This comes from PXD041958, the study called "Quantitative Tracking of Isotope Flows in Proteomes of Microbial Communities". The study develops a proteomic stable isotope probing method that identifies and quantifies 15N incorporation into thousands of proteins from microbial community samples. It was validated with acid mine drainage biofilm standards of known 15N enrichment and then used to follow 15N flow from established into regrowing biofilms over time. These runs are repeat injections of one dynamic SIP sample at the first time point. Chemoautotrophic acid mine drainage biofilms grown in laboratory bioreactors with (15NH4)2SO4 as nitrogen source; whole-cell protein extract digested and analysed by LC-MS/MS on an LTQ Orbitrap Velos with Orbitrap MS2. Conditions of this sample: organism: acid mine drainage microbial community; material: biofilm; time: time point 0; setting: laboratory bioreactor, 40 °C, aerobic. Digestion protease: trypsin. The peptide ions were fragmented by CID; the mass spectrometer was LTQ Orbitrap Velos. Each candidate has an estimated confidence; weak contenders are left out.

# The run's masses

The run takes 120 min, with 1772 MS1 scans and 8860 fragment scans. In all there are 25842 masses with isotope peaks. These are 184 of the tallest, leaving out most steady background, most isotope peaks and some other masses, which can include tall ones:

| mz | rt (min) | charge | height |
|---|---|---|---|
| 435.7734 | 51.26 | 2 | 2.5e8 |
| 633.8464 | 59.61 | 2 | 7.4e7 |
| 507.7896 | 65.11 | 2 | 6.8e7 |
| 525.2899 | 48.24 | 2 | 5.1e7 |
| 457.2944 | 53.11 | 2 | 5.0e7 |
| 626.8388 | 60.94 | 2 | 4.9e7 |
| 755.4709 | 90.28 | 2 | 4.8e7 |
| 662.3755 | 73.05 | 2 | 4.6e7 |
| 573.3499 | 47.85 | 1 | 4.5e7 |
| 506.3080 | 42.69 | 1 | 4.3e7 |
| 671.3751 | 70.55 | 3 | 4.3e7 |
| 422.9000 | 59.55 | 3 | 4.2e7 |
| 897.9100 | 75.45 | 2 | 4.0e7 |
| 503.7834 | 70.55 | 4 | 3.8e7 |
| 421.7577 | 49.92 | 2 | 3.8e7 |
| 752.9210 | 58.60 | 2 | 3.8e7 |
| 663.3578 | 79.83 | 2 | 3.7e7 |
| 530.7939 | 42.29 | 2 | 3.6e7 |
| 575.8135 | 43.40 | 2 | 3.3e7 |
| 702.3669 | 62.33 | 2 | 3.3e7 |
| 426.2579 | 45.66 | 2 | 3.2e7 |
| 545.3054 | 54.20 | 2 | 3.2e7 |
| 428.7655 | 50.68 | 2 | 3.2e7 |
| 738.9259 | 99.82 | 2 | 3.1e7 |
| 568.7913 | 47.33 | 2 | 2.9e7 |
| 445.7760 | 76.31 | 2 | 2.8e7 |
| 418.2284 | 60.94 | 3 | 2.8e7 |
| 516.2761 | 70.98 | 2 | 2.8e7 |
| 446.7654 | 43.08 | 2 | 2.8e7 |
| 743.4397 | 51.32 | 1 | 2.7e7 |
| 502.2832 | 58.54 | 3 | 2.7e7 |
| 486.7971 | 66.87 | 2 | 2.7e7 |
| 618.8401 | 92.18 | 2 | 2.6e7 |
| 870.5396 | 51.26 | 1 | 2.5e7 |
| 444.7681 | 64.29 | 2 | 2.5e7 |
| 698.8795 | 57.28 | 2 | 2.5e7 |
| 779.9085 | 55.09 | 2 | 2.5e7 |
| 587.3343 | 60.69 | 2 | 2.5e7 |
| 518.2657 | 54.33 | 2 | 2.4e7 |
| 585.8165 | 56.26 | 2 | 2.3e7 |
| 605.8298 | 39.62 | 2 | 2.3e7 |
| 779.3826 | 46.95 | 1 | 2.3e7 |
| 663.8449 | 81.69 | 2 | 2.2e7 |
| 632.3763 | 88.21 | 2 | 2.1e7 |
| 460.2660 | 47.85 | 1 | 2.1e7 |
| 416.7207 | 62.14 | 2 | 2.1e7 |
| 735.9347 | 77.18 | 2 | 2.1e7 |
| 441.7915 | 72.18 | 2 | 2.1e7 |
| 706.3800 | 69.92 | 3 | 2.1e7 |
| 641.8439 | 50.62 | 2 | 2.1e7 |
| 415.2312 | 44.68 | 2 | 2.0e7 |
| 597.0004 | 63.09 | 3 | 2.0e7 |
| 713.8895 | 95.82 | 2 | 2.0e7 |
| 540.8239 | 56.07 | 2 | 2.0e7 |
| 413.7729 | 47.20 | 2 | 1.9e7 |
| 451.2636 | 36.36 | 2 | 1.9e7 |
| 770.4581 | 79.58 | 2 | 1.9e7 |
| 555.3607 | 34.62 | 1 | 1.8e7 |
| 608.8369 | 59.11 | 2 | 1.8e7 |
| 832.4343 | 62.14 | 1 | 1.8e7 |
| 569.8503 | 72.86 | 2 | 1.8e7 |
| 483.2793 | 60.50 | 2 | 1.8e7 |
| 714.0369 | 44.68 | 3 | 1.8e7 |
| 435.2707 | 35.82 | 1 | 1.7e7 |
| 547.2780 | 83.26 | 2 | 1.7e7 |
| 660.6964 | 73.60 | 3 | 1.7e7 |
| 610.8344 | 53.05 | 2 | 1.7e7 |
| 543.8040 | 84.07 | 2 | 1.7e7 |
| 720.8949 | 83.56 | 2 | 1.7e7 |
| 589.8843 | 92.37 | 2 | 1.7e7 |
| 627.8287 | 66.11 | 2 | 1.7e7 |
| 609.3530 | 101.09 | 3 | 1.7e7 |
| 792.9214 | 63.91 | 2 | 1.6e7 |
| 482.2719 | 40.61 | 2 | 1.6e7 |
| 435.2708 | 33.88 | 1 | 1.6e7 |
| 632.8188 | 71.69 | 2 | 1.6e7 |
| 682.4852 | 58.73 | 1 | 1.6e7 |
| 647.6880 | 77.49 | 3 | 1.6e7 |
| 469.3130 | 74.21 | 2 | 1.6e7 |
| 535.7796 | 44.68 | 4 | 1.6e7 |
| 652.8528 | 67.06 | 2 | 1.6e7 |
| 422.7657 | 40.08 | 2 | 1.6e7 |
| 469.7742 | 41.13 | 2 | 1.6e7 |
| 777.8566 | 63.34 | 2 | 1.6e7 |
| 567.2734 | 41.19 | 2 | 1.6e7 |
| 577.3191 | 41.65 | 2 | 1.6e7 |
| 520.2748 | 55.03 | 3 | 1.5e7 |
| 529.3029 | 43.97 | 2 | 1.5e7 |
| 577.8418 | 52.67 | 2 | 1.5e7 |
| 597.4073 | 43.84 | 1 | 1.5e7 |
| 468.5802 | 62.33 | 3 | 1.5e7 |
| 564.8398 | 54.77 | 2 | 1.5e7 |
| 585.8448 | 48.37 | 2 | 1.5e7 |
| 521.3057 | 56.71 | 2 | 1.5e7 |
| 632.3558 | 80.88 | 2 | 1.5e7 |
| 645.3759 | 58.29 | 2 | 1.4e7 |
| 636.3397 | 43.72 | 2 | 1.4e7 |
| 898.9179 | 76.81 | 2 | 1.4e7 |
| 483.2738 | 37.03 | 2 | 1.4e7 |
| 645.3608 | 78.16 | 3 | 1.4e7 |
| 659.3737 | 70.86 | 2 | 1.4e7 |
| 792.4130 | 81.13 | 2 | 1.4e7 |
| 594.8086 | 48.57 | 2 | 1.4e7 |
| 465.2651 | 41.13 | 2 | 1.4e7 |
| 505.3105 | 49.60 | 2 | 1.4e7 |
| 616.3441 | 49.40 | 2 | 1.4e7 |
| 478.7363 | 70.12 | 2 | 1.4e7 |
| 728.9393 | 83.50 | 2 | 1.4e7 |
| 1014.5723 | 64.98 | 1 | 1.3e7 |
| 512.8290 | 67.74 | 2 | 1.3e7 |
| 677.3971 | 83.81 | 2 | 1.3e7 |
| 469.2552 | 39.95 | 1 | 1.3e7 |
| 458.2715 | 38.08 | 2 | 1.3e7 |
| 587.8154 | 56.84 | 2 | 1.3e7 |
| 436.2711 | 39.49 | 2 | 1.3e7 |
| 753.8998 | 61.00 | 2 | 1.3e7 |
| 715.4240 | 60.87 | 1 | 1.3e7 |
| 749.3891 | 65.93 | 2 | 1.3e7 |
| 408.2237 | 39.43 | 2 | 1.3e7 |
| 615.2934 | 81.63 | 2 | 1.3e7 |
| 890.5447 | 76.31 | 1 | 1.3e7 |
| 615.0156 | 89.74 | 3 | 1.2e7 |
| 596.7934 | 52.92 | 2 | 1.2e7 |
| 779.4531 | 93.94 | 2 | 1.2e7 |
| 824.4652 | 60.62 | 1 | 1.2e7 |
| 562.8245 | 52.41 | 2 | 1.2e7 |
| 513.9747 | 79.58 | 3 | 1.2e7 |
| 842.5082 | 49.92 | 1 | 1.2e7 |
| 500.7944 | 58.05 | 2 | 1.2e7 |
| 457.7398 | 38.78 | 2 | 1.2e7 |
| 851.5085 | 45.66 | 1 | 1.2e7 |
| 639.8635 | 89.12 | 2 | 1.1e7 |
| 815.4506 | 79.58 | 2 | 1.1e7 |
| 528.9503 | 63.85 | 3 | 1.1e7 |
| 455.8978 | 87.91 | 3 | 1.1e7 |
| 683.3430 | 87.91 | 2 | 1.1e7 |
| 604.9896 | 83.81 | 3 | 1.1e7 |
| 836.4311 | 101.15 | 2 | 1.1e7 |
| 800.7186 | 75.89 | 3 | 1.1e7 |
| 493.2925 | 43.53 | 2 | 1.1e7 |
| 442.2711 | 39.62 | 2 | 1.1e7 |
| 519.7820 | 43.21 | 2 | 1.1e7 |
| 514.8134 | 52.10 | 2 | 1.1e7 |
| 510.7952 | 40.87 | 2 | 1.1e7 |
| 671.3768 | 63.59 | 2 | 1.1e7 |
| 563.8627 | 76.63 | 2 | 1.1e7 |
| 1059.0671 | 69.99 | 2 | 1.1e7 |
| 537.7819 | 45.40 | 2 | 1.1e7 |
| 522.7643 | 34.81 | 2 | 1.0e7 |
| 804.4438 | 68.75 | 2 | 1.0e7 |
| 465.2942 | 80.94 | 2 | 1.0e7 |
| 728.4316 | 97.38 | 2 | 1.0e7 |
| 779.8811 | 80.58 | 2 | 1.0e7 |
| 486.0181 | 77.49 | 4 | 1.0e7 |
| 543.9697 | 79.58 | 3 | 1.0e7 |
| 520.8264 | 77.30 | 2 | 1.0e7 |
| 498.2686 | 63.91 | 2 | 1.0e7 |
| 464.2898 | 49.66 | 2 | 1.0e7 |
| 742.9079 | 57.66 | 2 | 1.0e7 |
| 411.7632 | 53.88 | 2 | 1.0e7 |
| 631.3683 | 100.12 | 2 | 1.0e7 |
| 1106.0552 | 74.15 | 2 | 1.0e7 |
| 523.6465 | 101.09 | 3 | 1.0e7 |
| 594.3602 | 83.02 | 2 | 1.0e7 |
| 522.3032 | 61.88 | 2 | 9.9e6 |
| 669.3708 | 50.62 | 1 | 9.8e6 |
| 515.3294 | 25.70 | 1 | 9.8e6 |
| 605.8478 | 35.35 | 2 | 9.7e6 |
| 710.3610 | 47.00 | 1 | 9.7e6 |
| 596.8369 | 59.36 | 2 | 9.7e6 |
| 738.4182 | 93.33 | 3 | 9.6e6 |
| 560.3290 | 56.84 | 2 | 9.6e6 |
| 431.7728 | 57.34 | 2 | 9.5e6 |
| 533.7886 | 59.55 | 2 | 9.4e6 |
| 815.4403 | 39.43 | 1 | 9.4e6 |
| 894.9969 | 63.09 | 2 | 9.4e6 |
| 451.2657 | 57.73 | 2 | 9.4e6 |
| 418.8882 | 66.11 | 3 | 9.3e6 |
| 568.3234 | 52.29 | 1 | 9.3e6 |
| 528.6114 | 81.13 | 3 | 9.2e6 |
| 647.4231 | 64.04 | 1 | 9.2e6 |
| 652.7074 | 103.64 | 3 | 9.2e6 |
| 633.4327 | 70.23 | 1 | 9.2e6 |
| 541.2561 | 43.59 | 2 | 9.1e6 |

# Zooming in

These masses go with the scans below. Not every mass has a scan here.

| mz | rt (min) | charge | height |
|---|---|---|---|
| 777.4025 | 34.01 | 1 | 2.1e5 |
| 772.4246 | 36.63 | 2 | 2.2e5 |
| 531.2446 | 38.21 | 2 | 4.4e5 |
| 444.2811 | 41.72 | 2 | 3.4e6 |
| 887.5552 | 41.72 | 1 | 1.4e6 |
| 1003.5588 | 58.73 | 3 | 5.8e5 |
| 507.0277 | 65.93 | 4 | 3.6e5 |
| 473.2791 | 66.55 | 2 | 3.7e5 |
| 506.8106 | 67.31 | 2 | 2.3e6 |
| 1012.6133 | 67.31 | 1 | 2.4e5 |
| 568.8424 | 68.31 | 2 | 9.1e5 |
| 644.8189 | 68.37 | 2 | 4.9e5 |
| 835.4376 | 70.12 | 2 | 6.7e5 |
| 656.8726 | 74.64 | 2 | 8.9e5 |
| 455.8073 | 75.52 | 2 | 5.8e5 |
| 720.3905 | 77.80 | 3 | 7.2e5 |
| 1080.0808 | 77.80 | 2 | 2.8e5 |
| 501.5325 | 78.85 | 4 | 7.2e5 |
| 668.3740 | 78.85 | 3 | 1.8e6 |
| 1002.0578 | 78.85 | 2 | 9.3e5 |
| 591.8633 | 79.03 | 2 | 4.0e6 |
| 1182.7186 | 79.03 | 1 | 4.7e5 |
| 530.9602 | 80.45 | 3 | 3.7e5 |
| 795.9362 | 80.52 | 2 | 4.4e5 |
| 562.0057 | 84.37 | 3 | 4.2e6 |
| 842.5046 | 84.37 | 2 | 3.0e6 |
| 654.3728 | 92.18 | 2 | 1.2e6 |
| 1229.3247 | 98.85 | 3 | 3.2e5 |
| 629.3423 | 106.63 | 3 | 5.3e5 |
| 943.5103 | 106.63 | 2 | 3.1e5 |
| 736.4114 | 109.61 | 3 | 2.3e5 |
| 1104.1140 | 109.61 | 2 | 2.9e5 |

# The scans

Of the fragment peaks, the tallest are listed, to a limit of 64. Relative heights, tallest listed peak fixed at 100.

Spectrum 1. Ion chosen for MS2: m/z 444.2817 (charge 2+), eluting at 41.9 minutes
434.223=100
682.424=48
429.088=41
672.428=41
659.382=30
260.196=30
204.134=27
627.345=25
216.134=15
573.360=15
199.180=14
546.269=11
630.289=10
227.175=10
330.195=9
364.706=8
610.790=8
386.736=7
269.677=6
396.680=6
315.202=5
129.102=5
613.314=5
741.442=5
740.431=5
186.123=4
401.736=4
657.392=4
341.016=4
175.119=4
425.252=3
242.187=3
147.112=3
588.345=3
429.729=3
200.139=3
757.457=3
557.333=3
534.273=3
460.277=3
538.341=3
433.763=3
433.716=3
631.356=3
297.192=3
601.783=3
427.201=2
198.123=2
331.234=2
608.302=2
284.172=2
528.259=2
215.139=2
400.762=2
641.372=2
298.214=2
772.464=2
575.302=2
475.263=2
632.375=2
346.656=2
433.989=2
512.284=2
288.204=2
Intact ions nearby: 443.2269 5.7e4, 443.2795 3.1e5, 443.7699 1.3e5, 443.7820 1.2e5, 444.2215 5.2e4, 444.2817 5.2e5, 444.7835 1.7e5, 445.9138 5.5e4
ID: SKVLEIAK, 0.95
Labelled peaks:
129.102 → y1-H2O
147.112 → y1
198.123 → b2-H2O
200.139 → y2-H2O
216.134 → b2
297.192 → b3-H2O
315.202 → b3
331.234 → y3
400.762 → y7++
460.277 → y4
557.333 → b5
573.360 → y5
672.428 → y6
741.442 → b7

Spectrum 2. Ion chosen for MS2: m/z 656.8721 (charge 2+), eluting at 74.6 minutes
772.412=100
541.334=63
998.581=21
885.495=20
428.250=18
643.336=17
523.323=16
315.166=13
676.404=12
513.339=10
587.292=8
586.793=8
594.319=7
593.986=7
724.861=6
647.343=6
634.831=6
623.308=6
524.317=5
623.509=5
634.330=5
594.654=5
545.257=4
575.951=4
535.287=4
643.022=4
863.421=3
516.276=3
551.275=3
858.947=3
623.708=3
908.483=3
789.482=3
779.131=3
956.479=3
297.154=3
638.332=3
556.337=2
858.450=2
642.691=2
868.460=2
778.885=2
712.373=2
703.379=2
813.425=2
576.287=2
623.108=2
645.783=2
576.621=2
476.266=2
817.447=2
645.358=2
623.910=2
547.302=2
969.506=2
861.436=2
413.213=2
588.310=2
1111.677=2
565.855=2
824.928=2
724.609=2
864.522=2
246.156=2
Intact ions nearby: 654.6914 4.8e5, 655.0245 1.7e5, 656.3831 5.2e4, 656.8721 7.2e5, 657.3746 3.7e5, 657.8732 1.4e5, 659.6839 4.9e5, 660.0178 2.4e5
ID: NSILIPGAAVMAR, 0.99
Labelled peaks:
246.156 → y2
297.154 → b3-H2O
315.166 → b3
428.250 → b4
476.266 → y4
513.339 → a5
523.323 → b5-H2O
541.334 → b5
547.302 → y5
556.337 → y11++
772.412 → y8
885.495 → y9
998.581 → y10

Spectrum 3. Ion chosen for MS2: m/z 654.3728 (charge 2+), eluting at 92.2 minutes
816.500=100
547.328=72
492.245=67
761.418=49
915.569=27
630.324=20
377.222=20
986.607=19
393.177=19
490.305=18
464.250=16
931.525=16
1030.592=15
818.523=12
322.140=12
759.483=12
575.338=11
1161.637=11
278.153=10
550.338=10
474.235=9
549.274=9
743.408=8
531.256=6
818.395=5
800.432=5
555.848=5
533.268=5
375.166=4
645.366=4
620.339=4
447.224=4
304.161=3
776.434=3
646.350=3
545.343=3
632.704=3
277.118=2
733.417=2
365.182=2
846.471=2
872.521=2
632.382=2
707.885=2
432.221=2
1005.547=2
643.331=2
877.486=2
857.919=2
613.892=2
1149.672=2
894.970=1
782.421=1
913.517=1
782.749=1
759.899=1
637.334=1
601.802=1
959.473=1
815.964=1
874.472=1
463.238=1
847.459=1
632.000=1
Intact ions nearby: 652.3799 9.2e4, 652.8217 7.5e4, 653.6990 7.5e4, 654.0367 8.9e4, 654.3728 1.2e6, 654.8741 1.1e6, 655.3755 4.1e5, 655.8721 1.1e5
ID: TGYAVGVLGLVMK, 0.99
Labelled peaks:
278.153 → y2
322.140 → b3
365.182 → a4
375.166 → b4-H2O
377.222 → y3
393.177 → b4
464.250 → a5
474.235 → b5-H2O
490.305 → y4
492.245 → b5
531.256 → b6-H2O
547.328 → y5
575.338 → y11++
630.324 → b7-H2O
645.366 → precursor-H2O++
743.408 → b8-H2O
759.483 → y7
761.418 → b8
800.432 → b9-H2O
816.500 → y8
913.517 → b10-H2O
915.569 → y9
931.525 → b10
986.607 → y10
1030.592 → b11
1149.672 → y11
1161.637 → b12

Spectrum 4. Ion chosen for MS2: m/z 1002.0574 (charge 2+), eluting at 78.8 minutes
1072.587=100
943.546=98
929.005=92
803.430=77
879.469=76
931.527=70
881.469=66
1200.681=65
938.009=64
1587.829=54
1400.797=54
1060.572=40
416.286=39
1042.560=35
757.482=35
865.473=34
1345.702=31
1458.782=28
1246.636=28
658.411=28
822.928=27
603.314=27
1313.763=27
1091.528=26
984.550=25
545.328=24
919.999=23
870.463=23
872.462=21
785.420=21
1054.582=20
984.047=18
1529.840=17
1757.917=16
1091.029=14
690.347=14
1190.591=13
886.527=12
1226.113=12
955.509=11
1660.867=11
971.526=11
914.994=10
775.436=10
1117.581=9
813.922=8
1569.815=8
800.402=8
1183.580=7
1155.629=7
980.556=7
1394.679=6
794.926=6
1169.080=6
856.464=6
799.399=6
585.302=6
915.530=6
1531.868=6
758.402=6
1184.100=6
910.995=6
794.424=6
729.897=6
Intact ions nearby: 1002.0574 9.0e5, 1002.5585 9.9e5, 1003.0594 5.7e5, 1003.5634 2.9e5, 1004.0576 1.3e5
ID: KLTMESLKEGEVLEGIVK, 0.99
Labelled peaks:
416.286 → y4
545.328 → y5
585.302 → b5-H2O
603.314 → b5
658.411 → y6
690.347 → b6
729.897 → b13++
757.482 → y7
775.436 → a7
785.420 → b7-H2O
794.424 → b14++
794.926 → b14++ M+1
803.430 → b7
813.922 → b15-H2O++
822.928 → b15++
870.463 → b16-H2O++
872.462 → y16-H2O++
879.469 → b16++
881.469 → y16++
886.527 → y8
919.999 → b17-H2O++
929.005 → b17++
931.527 → b8
938.009 → y17++
943.546 → y9
1042.560 → b9-H2O
1054.582 → y10-H2O
1060.572 → b9
1072.587 → y10
1117.581 → b10
1200.681 → y11
1246.636 → b11
1313.763 → y12
1345.702 → b12
1400.797 → y13
1458.782 → b13
1529.840 → y14
1569.815 → b14-H2O
1587.829 → b14
1660.867 → y15
1757.917 → b16

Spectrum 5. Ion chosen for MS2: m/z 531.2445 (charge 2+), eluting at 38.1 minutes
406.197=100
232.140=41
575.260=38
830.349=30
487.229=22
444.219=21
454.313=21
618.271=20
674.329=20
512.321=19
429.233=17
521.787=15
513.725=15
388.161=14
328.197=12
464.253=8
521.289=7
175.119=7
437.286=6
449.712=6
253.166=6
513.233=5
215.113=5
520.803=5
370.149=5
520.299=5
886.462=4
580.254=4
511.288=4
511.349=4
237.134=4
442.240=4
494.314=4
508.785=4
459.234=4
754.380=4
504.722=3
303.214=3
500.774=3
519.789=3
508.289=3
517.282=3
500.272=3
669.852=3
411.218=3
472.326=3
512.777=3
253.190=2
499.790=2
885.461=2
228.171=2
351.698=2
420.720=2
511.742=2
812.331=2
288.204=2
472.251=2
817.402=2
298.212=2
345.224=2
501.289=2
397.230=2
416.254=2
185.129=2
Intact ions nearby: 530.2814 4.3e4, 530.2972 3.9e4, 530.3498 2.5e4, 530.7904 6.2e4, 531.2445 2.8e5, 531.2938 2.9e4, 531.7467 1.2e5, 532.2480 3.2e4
ID: YSHVMPDGR, 0.99
Labelled peaks:
175.119 → y1
215.113 → y2-NH3
232.140 → y2
237.134 → internal-HV
370.149 → b3-H2O
388.161 → b3
406.197 → y7++
444.219 → y4
449.712 → y8++
459.234 → a4
487.229 → b4
575.260 → y5
618.271 → b5
674.329 → y6
812.331 → b7-H2O
830.349 → b7

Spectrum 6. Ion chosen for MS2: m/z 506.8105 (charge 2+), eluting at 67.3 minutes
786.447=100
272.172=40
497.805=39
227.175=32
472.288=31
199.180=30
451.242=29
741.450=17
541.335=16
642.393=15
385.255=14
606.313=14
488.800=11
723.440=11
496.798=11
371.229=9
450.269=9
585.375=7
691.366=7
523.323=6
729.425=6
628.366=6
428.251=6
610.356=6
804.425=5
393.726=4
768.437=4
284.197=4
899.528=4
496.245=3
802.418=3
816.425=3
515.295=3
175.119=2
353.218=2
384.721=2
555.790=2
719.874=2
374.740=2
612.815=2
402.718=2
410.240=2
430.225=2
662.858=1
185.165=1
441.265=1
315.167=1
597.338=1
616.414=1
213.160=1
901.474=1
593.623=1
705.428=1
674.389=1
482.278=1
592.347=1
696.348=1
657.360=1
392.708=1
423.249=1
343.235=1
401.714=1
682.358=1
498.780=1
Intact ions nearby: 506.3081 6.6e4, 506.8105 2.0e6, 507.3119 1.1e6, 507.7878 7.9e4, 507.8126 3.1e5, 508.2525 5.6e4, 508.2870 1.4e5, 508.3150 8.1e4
ID: ILGSGLSIPR, 0.99
Labelled peaks:
175.119 → y1
199.180 → a2
227.175 → b2
272.172 → y2
284.197 → b3
315.167 → internal-LGSG
343.235 → a4
353.218 → b4-H2O
371.229 → b4
384.721 → y8-H2O++
385.255 → y3
393.726 → y8++
410.240 → b5-H2O
428.251 → b5
441.265 → y9-H2O++
450.269 → y9++
472.288 → y4
497.805 → precursor-H2O++
523.323 → b6-H2O
541.335 → b6
585.375 → y5
610.356 → b7-H2O
628.366 → b7
642.393 → y6
723.440 → b8-H2O
729.425 → y7
741.450 → b8
768.437 → y8-H2O
786.447 → y8
899.528 → y9

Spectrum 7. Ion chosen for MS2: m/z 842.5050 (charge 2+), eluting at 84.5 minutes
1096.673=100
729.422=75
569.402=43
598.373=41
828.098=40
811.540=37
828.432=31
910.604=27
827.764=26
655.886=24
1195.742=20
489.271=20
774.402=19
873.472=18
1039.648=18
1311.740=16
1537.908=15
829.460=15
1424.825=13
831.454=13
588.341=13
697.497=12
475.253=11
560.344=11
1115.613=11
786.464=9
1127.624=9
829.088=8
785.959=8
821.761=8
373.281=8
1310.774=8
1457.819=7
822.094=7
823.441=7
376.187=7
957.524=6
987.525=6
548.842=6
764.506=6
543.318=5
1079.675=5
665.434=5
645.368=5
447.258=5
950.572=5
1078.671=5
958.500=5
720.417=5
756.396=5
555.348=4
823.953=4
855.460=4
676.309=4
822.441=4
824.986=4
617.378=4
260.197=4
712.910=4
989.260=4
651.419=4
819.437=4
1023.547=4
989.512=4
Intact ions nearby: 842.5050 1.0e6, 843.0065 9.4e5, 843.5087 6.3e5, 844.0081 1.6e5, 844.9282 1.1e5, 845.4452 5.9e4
ID: LLFDVGEVNKPVLLK, 0.99
Labelled peaks:
260.197 → y2
373.281 → y3
376.187 → internal-LFD
475.253 → internal-LFDV
489.271 → b4
548.842 → y10++
560.344 → a5
569.402 → y5
588.341 → b5
598.373 → y11++
645.368 → b6
655.886 → y12++
697.497 → y6
712.910 → b13++
720.417 → y13-H2O++
729.422 → y13++
756.396 → b7-H2O
774.402 → b7
785.959 → y14++
786.464 → y14++ M+1
811.540 → y7
855.460 → b8-H2O
873.472 → b8
910.604 → y8
987.525 → b9
1039.648 → y9
1078.671 → y10-H2O
1079.675 → y10-H2O M+1
1096.673 → y10
1115.613 → b10
1195.742 → y11
1310.774 → y12
1311.740 → b12
1424.825 → b13
1457.819 → y13
1537.908 → b14

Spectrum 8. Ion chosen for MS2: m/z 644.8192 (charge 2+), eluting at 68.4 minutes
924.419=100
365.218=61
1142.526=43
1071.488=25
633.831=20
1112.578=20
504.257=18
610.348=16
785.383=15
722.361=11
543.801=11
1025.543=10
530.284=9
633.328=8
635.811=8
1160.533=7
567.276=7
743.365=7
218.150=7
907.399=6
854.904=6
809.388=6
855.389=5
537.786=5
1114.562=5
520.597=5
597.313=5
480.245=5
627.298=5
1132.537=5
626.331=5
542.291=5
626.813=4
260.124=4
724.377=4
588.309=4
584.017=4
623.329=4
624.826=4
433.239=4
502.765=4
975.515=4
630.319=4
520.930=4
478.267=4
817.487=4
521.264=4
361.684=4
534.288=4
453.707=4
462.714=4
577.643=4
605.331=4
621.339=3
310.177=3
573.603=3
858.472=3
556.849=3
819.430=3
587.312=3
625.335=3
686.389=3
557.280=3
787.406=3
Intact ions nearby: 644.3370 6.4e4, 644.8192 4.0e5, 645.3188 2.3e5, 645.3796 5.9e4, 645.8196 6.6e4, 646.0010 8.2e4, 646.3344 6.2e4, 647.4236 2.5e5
ID: RAFEFASDFAK, 0.99
Labelled peaks:
218.150 → y2
361.684 → b6++
365.218 → y3
453.707 → b8-H2O++
462.714 → b8++
480.245 → y4
504.257 → b4
567.276 → y5
635.811 → precursor-H2O++
722.361 → b6
785.383 → y7
809.388 → b7
907.399 → b8-NH3
924.419 → b8
1071.488 → b9
1132.537 → y10
1142.526 → b10

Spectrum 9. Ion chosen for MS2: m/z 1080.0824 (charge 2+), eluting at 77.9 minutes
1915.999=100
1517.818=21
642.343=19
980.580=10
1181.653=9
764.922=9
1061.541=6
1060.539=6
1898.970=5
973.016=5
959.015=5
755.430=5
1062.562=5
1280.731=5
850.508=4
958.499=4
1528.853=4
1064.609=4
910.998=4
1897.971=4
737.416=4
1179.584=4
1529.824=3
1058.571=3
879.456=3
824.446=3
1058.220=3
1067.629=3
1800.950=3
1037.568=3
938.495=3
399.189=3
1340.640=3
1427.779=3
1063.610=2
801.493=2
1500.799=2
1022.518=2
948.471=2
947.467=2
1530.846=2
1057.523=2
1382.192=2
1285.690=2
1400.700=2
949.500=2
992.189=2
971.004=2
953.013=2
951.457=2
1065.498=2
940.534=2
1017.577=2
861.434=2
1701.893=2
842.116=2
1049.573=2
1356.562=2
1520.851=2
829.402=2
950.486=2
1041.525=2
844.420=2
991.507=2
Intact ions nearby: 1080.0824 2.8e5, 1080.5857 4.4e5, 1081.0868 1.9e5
ID: TISTLDTFVNSPKLPSVDPK, 0.99
Labelled peaks:
399.189 → internal-PSVD
642.343 → y6
737.416 → y7-H2O
755.430 → y7
764.922 → y14++
861.434 → b8-H2O
879.456 → b8
949.500 → b18-H2O++
958.499 → b18++
973.016 → y18++
980.580 → y9
1067.629 → y10
1179.584 → b11
1181.653 → y11
1280.731 → y12
1427.779 → y13
1500.799 → b14-NH3
1517.818 → b14
1528.853 → y14
1701.893 → b16
1800.950 → b17
1897.971 → b18-H2O
1898.970 → b18-NH3
1915.999 → b18

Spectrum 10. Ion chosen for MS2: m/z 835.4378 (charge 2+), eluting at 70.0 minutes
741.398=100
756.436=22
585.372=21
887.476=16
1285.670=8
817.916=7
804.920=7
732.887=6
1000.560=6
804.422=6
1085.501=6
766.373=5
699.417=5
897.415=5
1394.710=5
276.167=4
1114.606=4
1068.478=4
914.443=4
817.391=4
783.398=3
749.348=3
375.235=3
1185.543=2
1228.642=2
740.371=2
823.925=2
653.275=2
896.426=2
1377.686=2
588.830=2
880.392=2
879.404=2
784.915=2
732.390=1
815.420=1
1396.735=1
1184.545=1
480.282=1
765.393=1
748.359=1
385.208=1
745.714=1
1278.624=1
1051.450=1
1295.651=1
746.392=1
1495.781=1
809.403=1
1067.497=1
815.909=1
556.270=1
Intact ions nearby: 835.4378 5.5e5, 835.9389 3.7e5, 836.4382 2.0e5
ID: TSPVGNNLMGNPLVTR, 0.99
Labelled peaks:
276.167 → y2
375.235 → y3
385.208 → b4
556.270 → b6
585.372 → y5
699.417 → y6
732.390 → y14-H2O++
732.887 → y14-NH3++
741.398 → y14++
756.436 → y7
765.393 → b8-H2O
766.373 → b8-NH3
783.398 → b8
784.915 → y15++
887.476 → y8
896.426 → b9-H2O
897.415 → b9-NH3
914.443 → b9
1000.560 → y9
1067.497 → b11-H2O
1068.478 → b11-NH3
1085.501 → b11
1114.606 → y10
1228.642 → y11
1278.624 → b13-NH3
1285.670 → y12
1295.651 → b13
1377.686 → b14-NH3
1394.710 → b14

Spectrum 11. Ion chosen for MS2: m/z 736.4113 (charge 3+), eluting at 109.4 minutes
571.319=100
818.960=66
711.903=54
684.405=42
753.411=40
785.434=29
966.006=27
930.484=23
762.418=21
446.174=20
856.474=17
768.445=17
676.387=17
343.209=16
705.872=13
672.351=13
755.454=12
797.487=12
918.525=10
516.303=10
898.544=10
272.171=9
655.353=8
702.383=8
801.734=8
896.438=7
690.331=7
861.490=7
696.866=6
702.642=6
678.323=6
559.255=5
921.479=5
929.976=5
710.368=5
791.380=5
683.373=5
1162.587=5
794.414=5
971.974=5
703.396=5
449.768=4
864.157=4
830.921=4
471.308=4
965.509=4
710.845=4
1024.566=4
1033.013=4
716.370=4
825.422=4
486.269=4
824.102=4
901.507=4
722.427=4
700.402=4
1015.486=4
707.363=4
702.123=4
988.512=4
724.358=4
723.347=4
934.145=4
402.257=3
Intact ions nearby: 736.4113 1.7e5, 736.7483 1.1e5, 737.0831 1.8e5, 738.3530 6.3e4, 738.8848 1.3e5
ID: GAFPLWLAPEQVTILPIADR, 0.90
Labelled peaks:
449.768 → y8++
486.269 → b5
571.319 → y5
672.351 → b6
676.387 → y12++
684.405 → y6
703.396 → y13-NH3++
711.903 → y13++
768.445 → y14++
785.434 → b7
797.487 → y7
856.474 → b8
861.490 → y15++
898.544 → y8

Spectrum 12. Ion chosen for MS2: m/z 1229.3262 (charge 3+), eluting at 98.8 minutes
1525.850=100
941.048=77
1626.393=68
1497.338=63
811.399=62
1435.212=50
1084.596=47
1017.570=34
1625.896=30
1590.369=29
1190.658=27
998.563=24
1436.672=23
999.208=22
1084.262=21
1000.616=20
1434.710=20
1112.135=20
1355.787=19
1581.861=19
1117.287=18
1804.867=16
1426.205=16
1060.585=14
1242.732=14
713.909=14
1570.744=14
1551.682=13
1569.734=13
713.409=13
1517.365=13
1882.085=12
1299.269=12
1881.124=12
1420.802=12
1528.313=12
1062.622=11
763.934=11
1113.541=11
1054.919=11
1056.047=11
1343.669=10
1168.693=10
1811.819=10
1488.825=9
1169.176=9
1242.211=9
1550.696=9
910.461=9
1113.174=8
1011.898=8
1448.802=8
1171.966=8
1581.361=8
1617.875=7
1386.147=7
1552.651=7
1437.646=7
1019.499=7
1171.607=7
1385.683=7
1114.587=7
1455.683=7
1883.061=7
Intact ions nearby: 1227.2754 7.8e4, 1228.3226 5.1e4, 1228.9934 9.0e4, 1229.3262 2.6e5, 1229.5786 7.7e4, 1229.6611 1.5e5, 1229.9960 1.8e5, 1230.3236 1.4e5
ID: DGYVAEGPGENIFIVKDGALLTPGRDSQILLGITR isolated at M+1, 0.90
Labelled peaks:
713.409 → y13++
713.909 → y13++ M+1
763.934 → y14++
941.048 → y18++
998.563 → y19++
1000.616 → y9
1062.622 → y20++
1112.135 → y21++
1117.287 → y32+++
1168.693 → y22++
1242.211 → y23++
1355.787 → y25++
1448.802 → y27++
1488.825 → y28-NH3++
1497.338 → y28++
1517.365 → y29-NH3++
1525.850 → y29++
1581.361 → y30-H2O++
1581.861 → y30-NH3++
1590.369 → y30++
1625.896 → y31++
1626.393 → y31++ M+1
1804.867 → b17
1881.124 → y18

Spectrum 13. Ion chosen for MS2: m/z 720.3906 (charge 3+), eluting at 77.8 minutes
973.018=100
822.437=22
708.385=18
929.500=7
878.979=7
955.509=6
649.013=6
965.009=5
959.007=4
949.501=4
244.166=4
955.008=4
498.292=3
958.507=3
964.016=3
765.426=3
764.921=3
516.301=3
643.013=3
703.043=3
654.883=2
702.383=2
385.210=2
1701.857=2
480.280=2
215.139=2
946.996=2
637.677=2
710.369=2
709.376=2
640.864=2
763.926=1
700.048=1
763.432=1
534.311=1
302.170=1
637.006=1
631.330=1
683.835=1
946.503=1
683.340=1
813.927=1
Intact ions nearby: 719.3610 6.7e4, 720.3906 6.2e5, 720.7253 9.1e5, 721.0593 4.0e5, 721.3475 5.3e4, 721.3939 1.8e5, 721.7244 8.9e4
The same neutral mass as scan 9, in a different charge state and at about the same time. The peaks in common include that scan's b18++, y14++ and y18++.
ID: TISTLDTFVNSPKLPSVDPK, 0.90
Labelled peaks:
215.139 → b2
244.166 → y2
302.170 → b3
385.210 → b4-H2O
498.292 → b5-H2O
516.301 → b5
534.311 → y10++
631.330 → b6
640.864 → y12++
649.013 → y18+++
764.921 → y14++
765.426 → y14++ M+1
813.927 → y15-NH3++
822.437 → y15++
878.979 → y16++
929.500 → y17++
949.501 → b18-H2O++
958.507 → b18++
959.007 → b18++ M+1
964.016 → y18-H2O++
973.018 → y18++

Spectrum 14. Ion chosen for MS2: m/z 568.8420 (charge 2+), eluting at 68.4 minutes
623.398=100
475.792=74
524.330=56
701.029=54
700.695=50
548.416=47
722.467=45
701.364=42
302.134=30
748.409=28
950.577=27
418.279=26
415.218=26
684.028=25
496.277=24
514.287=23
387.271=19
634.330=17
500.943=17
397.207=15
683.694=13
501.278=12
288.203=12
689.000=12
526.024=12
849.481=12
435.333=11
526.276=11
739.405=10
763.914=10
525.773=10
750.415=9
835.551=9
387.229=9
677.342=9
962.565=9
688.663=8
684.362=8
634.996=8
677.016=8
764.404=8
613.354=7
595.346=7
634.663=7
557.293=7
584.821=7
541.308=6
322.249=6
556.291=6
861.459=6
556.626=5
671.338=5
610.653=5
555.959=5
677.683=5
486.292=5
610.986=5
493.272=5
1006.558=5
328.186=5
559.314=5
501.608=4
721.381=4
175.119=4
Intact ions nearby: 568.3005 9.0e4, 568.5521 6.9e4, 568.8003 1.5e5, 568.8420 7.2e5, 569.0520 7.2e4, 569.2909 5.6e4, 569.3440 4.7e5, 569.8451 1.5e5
ID: SVDLVVHVLR, 0.99
Labelled peaks:
175.119 → y1
288.203 → y2
302.134 → b3
328.186 → internal-VDL
387.271 → y3
397.207 → b4-H2O
415.218 → b4
418.279 → y7++
475.792 → y8++
486.292 → a5
496.277 → b5-H2O
514.287 → b5
524.330 → y4
595.346 → b6-H2O
613.354 → b6
623.398 → y5
722.467 → y6
750.415 → b7
835.551 → y7
849.481 → b8
950.577 → y8
962.565 → b9

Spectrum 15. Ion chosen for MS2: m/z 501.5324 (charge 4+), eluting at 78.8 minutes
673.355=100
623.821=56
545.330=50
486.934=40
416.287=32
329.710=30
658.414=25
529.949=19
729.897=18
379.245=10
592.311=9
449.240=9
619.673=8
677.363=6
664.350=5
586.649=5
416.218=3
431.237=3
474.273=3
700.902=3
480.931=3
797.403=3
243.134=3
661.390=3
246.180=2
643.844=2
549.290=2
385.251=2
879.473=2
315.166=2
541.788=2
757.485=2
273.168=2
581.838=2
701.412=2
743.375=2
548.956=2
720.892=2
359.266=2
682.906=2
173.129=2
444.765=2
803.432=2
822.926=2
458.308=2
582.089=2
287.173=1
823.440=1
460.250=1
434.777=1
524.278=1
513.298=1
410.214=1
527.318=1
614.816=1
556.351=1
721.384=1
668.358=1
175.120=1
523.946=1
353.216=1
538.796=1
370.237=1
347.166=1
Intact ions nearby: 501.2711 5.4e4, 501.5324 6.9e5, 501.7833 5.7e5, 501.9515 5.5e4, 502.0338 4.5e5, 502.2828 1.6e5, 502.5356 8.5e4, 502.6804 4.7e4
Same neutral mass as scan 4, at another charge and at about the same time. Recurring here: scan 4's b7, b13++, b15++, b16++, y4, y5, y6 and y7.
ID: KLTMESLKEGEVLEGIVK, 0.99
Labelled peaks:
243.134 → internal-LE
246.180 → y2
273.168 → y5++
315.166 → internal-KEG
329.710 → y6++
359.266 → y3
370.237 → y7-H2O++
379.245 → y7++
416.218 → b11+++
416.287 → y4
449.240 → b12+++
474.273 → b4
486.934 → b13+++
527.318 → y5-H2O
529.949 → b14+++
545.330 → y5
548.956 → b15+++
549.290 → b15+++ M+1
586.649 → b16+++
614.816 → b11-H2O++
619.673 → b17+++
623.821 → b11++
658.414 → y6
664.350 → b12-H2O++
673.355 → b12++
700.902 → y13++
720.892 → b13-H2O++
721.384 → b13-NH3++
729.897 → b13++
757.485 → y7
803.432 → b7
822.926 → b15++
879.473 → b16++

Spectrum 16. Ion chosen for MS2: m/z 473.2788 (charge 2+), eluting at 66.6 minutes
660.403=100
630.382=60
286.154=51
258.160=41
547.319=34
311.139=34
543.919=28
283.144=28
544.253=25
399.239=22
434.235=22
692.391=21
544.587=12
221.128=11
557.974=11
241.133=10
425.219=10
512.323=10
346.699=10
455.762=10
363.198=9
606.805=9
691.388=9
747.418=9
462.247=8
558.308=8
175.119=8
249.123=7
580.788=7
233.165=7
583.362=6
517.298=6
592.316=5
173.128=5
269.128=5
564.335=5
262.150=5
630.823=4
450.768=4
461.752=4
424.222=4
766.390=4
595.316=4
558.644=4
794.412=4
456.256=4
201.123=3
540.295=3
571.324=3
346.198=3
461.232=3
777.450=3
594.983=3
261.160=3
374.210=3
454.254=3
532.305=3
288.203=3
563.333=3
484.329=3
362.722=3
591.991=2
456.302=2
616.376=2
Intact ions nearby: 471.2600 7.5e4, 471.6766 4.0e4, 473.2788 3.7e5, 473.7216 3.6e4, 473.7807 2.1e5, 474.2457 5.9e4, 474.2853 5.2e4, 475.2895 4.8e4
ID: WVIIATSR, 0.99
Labelled peaks:
175.119 → y1
258.160 → a2
262.150 → y2
286.154 → b2
363.198 → y3
399.239 → b3
434.235 → y4
484.329 → a4
512.323 → b4
547.319 → y5
583.362 → b5
660.403 → y6

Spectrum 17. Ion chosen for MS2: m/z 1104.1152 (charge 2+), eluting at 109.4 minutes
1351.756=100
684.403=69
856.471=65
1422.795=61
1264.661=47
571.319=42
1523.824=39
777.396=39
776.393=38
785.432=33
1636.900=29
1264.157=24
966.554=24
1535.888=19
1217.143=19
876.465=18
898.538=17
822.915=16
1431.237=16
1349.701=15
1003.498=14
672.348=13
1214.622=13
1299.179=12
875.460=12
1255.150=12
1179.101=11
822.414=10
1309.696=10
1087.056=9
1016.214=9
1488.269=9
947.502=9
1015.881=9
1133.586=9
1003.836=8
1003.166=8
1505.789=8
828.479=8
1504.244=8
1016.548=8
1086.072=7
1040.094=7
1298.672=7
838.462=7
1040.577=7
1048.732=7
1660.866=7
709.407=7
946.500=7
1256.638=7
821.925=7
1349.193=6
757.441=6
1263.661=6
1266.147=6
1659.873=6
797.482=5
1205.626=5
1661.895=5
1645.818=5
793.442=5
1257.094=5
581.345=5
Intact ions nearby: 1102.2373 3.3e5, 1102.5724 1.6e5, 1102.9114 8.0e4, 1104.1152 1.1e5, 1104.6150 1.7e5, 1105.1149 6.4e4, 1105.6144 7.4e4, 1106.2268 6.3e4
Same neutral mass as scan 11, in a different charge state and at about the same time. The peaks in common include that scan's b6, b7, b8, y5, y6, y7 and y8.
ID: GAFPLWLAPEQVTILPIADR, 0.90
Labelled peaks:
571.319 → y5
581.345 → internal-PLWLA
672.348 → b6
684.403 → y6
757.441 → a7
785.432 → b7
797.482 → y7
828.479 → a8
838.462 → b8-H2O
856.471 → b8
898.538 → y8
966.554 → y17++
1040.094 → y18++
1309.696 → b12
1351.756 → y12
1422.795 → y13
1523.824 → b14
1535.888 → y14
1636.900 → b15

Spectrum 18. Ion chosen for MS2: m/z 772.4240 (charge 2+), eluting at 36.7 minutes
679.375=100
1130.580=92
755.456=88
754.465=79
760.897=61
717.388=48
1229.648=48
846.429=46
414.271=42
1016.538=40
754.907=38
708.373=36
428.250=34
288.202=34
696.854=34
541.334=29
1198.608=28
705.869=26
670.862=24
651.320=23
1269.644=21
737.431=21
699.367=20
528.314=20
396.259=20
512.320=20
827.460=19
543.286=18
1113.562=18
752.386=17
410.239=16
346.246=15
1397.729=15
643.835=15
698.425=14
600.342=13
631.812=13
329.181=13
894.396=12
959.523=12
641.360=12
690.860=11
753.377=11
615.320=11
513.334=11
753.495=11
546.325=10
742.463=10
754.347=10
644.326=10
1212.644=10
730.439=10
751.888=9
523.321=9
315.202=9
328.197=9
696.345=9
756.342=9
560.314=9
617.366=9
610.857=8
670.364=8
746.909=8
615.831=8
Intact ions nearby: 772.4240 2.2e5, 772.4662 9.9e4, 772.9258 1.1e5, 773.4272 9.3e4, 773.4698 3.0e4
ID: SVKVNGIEGNAEAKK, 0.99
Labelled peaks:
315.202 → b3
329.181 → internal-EAK
346.246 → y3
396.259 → b4-H2O
414.271 → b4
528.314 → b5
546.325 → y5
670.364 → y13-H2O++
670.862 → y13-NH3++
679.375 → y13++
690.860 → b14-NH3++
698.425 → b7
699.367 → b14++
717.388 → y7
827.460 → b8
846.429 → y8
959.523 → y9
1016.538 → y10
1113.562 → y11-NH3
1130.580 → y11
1198.608 → b12
1229.648 → y12
1269.644 → b13
1397.729 → b14

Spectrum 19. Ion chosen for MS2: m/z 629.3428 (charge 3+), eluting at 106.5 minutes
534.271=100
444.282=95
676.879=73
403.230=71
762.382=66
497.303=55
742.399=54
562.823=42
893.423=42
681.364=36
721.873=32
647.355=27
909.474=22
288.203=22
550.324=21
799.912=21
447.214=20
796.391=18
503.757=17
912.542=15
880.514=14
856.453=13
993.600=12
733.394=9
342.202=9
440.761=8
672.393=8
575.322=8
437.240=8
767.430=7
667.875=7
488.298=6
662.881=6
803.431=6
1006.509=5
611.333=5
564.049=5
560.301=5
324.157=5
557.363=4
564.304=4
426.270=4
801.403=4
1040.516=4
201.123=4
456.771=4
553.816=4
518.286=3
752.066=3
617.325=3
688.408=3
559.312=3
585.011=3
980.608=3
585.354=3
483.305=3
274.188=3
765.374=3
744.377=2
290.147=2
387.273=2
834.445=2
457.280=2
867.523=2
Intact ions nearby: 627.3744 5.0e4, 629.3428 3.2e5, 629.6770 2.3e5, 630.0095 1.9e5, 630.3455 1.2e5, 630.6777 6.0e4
ID: KTTLPPEILMDIMDLR, 0.99
Labelled peaks:
288.203 → y2
324.157 → internal-PPE
403.230 → y3
426.270 → b4-H2O
437.240 → internal-LPPE
440.761 → b8++
444.282 → b4
447.214 → y7++
488.298 → b9-H2O++
497.303 → b9++
503.757 → y8++
534.271 → y4
550.324 → internal-PPEIL
553.816 → b10-H2O++
560.301 → y9++
562.823 → b10++
611.333 → b11-H2O++
647.355 → y5
667.875 → b12-H2O++
676.879 → b12++
681.364 → internal-PPEILM
721.873 → y12++
733.394 → b13-H2O++
742.399 → b13++
744.377 → y6-H2O
762.382 → y6
767.430 → b7
799.912 → b14++
856.453 → b15++
880.514 → b8
893.423 → y7
993.600 → b9
1006.509 → y8

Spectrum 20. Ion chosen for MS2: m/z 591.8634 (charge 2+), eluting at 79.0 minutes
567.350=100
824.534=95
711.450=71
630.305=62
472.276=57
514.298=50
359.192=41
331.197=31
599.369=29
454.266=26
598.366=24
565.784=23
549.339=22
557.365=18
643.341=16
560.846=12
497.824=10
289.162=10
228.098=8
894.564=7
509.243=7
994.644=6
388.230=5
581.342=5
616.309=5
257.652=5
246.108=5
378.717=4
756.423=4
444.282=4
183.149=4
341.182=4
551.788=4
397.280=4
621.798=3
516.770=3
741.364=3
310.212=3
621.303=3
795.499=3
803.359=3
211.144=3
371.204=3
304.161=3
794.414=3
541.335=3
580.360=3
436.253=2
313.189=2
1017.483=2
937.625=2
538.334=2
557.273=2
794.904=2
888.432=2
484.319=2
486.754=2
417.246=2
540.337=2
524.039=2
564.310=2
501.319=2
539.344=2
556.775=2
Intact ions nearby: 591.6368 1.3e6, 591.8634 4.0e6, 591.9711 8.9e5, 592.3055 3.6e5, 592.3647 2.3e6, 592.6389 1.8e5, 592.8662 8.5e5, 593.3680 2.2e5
ID: TSGILIPIVGGR, 0.99
Labelled peaks:
183.149 → internal-IP-CO
211.144 → internal-IP
228.098 → b3-H2O
246.108 → b3
289.162 → y3
310.212 → internal-PIV
331.197 → a4
341.182 → b4-H2O
359.192 → b4
371.204 → y4-NH3
388.230 → y4
397.280 → internal-GILI
444.282 → a5
454.266 → b5-H2O
472.276 → b5
497.824 → y10++
501.319 → y5
541.335 → y11++
567.350 → b6-H2O
581.342 → y6-NH3
598.366 → y6
711.450 → y7
795.499 → b8
824.534 → y8
894.564 → b9
937.625 → y9
994.644 → y10

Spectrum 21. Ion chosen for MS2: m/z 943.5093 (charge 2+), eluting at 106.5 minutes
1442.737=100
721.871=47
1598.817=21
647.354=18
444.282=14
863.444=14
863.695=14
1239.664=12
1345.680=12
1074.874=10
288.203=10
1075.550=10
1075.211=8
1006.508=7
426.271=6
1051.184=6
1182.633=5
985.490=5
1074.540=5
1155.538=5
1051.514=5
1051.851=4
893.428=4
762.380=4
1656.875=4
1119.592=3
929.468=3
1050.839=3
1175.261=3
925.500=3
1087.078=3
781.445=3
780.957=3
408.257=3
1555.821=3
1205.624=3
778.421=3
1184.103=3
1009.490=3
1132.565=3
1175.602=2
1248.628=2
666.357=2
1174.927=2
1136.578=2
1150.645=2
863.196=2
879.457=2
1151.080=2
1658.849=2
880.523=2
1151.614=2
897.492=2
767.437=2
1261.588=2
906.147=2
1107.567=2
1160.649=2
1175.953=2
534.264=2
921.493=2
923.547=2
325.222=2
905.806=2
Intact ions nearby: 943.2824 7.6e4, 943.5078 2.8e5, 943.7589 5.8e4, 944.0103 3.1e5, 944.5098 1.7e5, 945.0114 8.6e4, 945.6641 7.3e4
The same neutral mass as scan 19, in a different charge state and at about the same time. The peaks in common include scan 19's b8, y2, y4, y5, y6, y7, y8 and y12++.
ID: KTTLPPEILMDIMDLR, 0.99
Labelled peaks:
288.203 → y2
426.271 → b4-H2O
444.282 → b4
534.264 → y4
647.354 → y5
721.871 → y12++
762.380 → y6
767.437 → b7
778.421 → y13++
879.457 → y15++
880.523 → b8
893.428 → y7
1006.508 → y8
1119.592 → y9
1239.664 → b11
1248.628 → y10
1345.680 → y11
1442.737 → y12
1555.821 → y13
1598.817 → b14
1656.875 → y14

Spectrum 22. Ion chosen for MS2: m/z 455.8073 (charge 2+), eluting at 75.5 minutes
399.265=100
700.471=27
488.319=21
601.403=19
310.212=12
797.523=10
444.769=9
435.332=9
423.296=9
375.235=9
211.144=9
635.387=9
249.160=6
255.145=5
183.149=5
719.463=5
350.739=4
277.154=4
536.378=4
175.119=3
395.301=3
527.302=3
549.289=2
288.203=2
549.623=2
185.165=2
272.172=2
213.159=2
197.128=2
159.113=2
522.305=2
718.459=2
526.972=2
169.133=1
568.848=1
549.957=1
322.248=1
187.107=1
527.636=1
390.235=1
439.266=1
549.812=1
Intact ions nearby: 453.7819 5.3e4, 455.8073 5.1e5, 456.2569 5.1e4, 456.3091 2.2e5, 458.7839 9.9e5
ID: IPVIISLR, 0.99
Labelled peaks:
169.133 → internal-PV-CO
175.119 → y1
183.149 → a2
185.165 → internal-VI-CO
197.128 → internal-PV
211.144 → b2
213.159 → internal-VI
288.203 → y2
310.212 → b3
350.739 → y6++
375.235 → y3
395.301 → a4
399.265 → y7++
423.296 → b4
488.319 → y4
536.378 → b5
601.403 → y5
700.471 → y6
797.523 → y7

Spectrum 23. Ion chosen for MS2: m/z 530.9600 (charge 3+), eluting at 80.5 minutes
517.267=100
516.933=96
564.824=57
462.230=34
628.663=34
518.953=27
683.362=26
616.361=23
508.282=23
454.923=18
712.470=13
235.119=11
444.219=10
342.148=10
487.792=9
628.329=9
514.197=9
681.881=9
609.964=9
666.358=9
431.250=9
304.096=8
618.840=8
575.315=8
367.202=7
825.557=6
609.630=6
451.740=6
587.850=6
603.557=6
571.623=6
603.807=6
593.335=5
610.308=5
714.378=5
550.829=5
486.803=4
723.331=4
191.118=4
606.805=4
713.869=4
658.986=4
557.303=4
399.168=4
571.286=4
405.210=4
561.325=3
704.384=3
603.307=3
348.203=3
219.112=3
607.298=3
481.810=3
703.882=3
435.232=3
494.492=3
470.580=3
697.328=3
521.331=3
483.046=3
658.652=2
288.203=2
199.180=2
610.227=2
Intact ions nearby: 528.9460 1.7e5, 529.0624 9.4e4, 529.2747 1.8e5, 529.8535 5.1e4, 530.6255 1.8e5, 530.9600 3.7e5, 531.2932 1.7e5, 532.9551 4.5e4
ID: EVMGDPHLPTLLIR, 0.90
Labelled peaks:
288.203 → y2
342.148 → b3-H2O
399.168 → b4-H2O
454.923 → y12+++
481.810 → y8++
514.197 → b5-H2O
521.331 → y9-H2O++
587.850 → y10++
616.361 → y11++
681.881 → y12++
712.470 → y6
825.557 → y7

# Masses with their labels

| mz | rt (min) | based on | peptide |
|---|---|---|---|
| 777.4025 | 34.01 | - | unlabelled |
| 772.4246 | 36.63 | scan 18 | SVKVNGIEGNAEAKK |
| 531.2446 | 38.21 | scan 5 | YSHVMPDGR |
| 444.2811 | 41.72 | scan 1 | SKVLEIAK |
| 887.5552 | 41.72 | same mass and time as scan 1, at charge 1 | SKVLEIAK |
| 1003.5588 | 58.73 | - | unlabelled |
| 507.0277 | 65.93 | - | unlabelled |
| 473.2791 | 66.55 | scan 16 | WVIIATSR |
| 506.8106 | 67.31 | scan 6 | ILGSGLSIPR |
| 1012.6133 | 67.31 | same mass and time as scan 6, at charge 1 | ILGSGLSIPR |
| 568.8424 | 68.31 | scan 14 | SVDLVVHVLR |
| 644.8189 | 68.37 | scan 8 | RAFEFASDFAK |
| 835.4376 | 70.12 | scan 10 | TSPVGNNLMGNPLVTR |
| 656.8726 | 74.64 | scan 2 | NSILIPGAAVMAR |
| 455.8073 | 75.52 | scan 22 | IPVIISLR |
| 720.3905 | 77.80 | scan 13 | TISTLDTFVNSPKLPSVDPK |
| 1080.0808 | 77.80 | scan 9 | TISTLDTFVNSPKLPSVDPK |
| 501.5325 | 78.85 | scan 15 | KLTMESLKEGEVLEGIVK |
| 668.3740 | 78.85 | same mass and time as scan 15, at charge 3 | KLTMESLKEGEVLEGIVK |
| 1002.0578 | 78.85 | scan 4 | KLTMESLKEGEVLEGIVK |
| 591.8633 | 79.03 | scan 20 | TSGILIPIVGGR |
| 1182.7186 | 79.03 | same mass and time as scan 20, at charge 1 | TSGILIPIVGGR |
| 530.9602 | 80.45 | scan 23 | EVMGDPHLPTLLIR |
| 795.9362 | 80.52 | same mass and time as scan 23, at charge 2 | EVMGDPHLPTLLIR |
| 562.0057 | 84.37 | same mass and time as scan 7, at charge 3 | LLFDVGEVNKPVLLK |
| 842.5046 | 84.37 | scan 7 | LLFDVGEVNKPVLLK |
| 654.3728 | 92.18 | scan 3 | TGYAVGVLGLVMK |
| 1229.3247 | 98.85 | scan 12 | DGYVAEGPGENIFIVKDGALLTPGRDSQILLGITR isolated at M+1 |
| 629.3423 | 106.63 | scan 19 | KTTLPPEILMDIMDLR |
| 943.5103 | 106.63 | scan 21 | KTTLPPEILMDIMDLR |
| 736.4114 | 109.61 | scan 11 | GAFPLWLAPEQVTILPIADR |
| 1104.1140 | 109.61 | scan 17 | GAFPLWLAPEQVTILPIADR |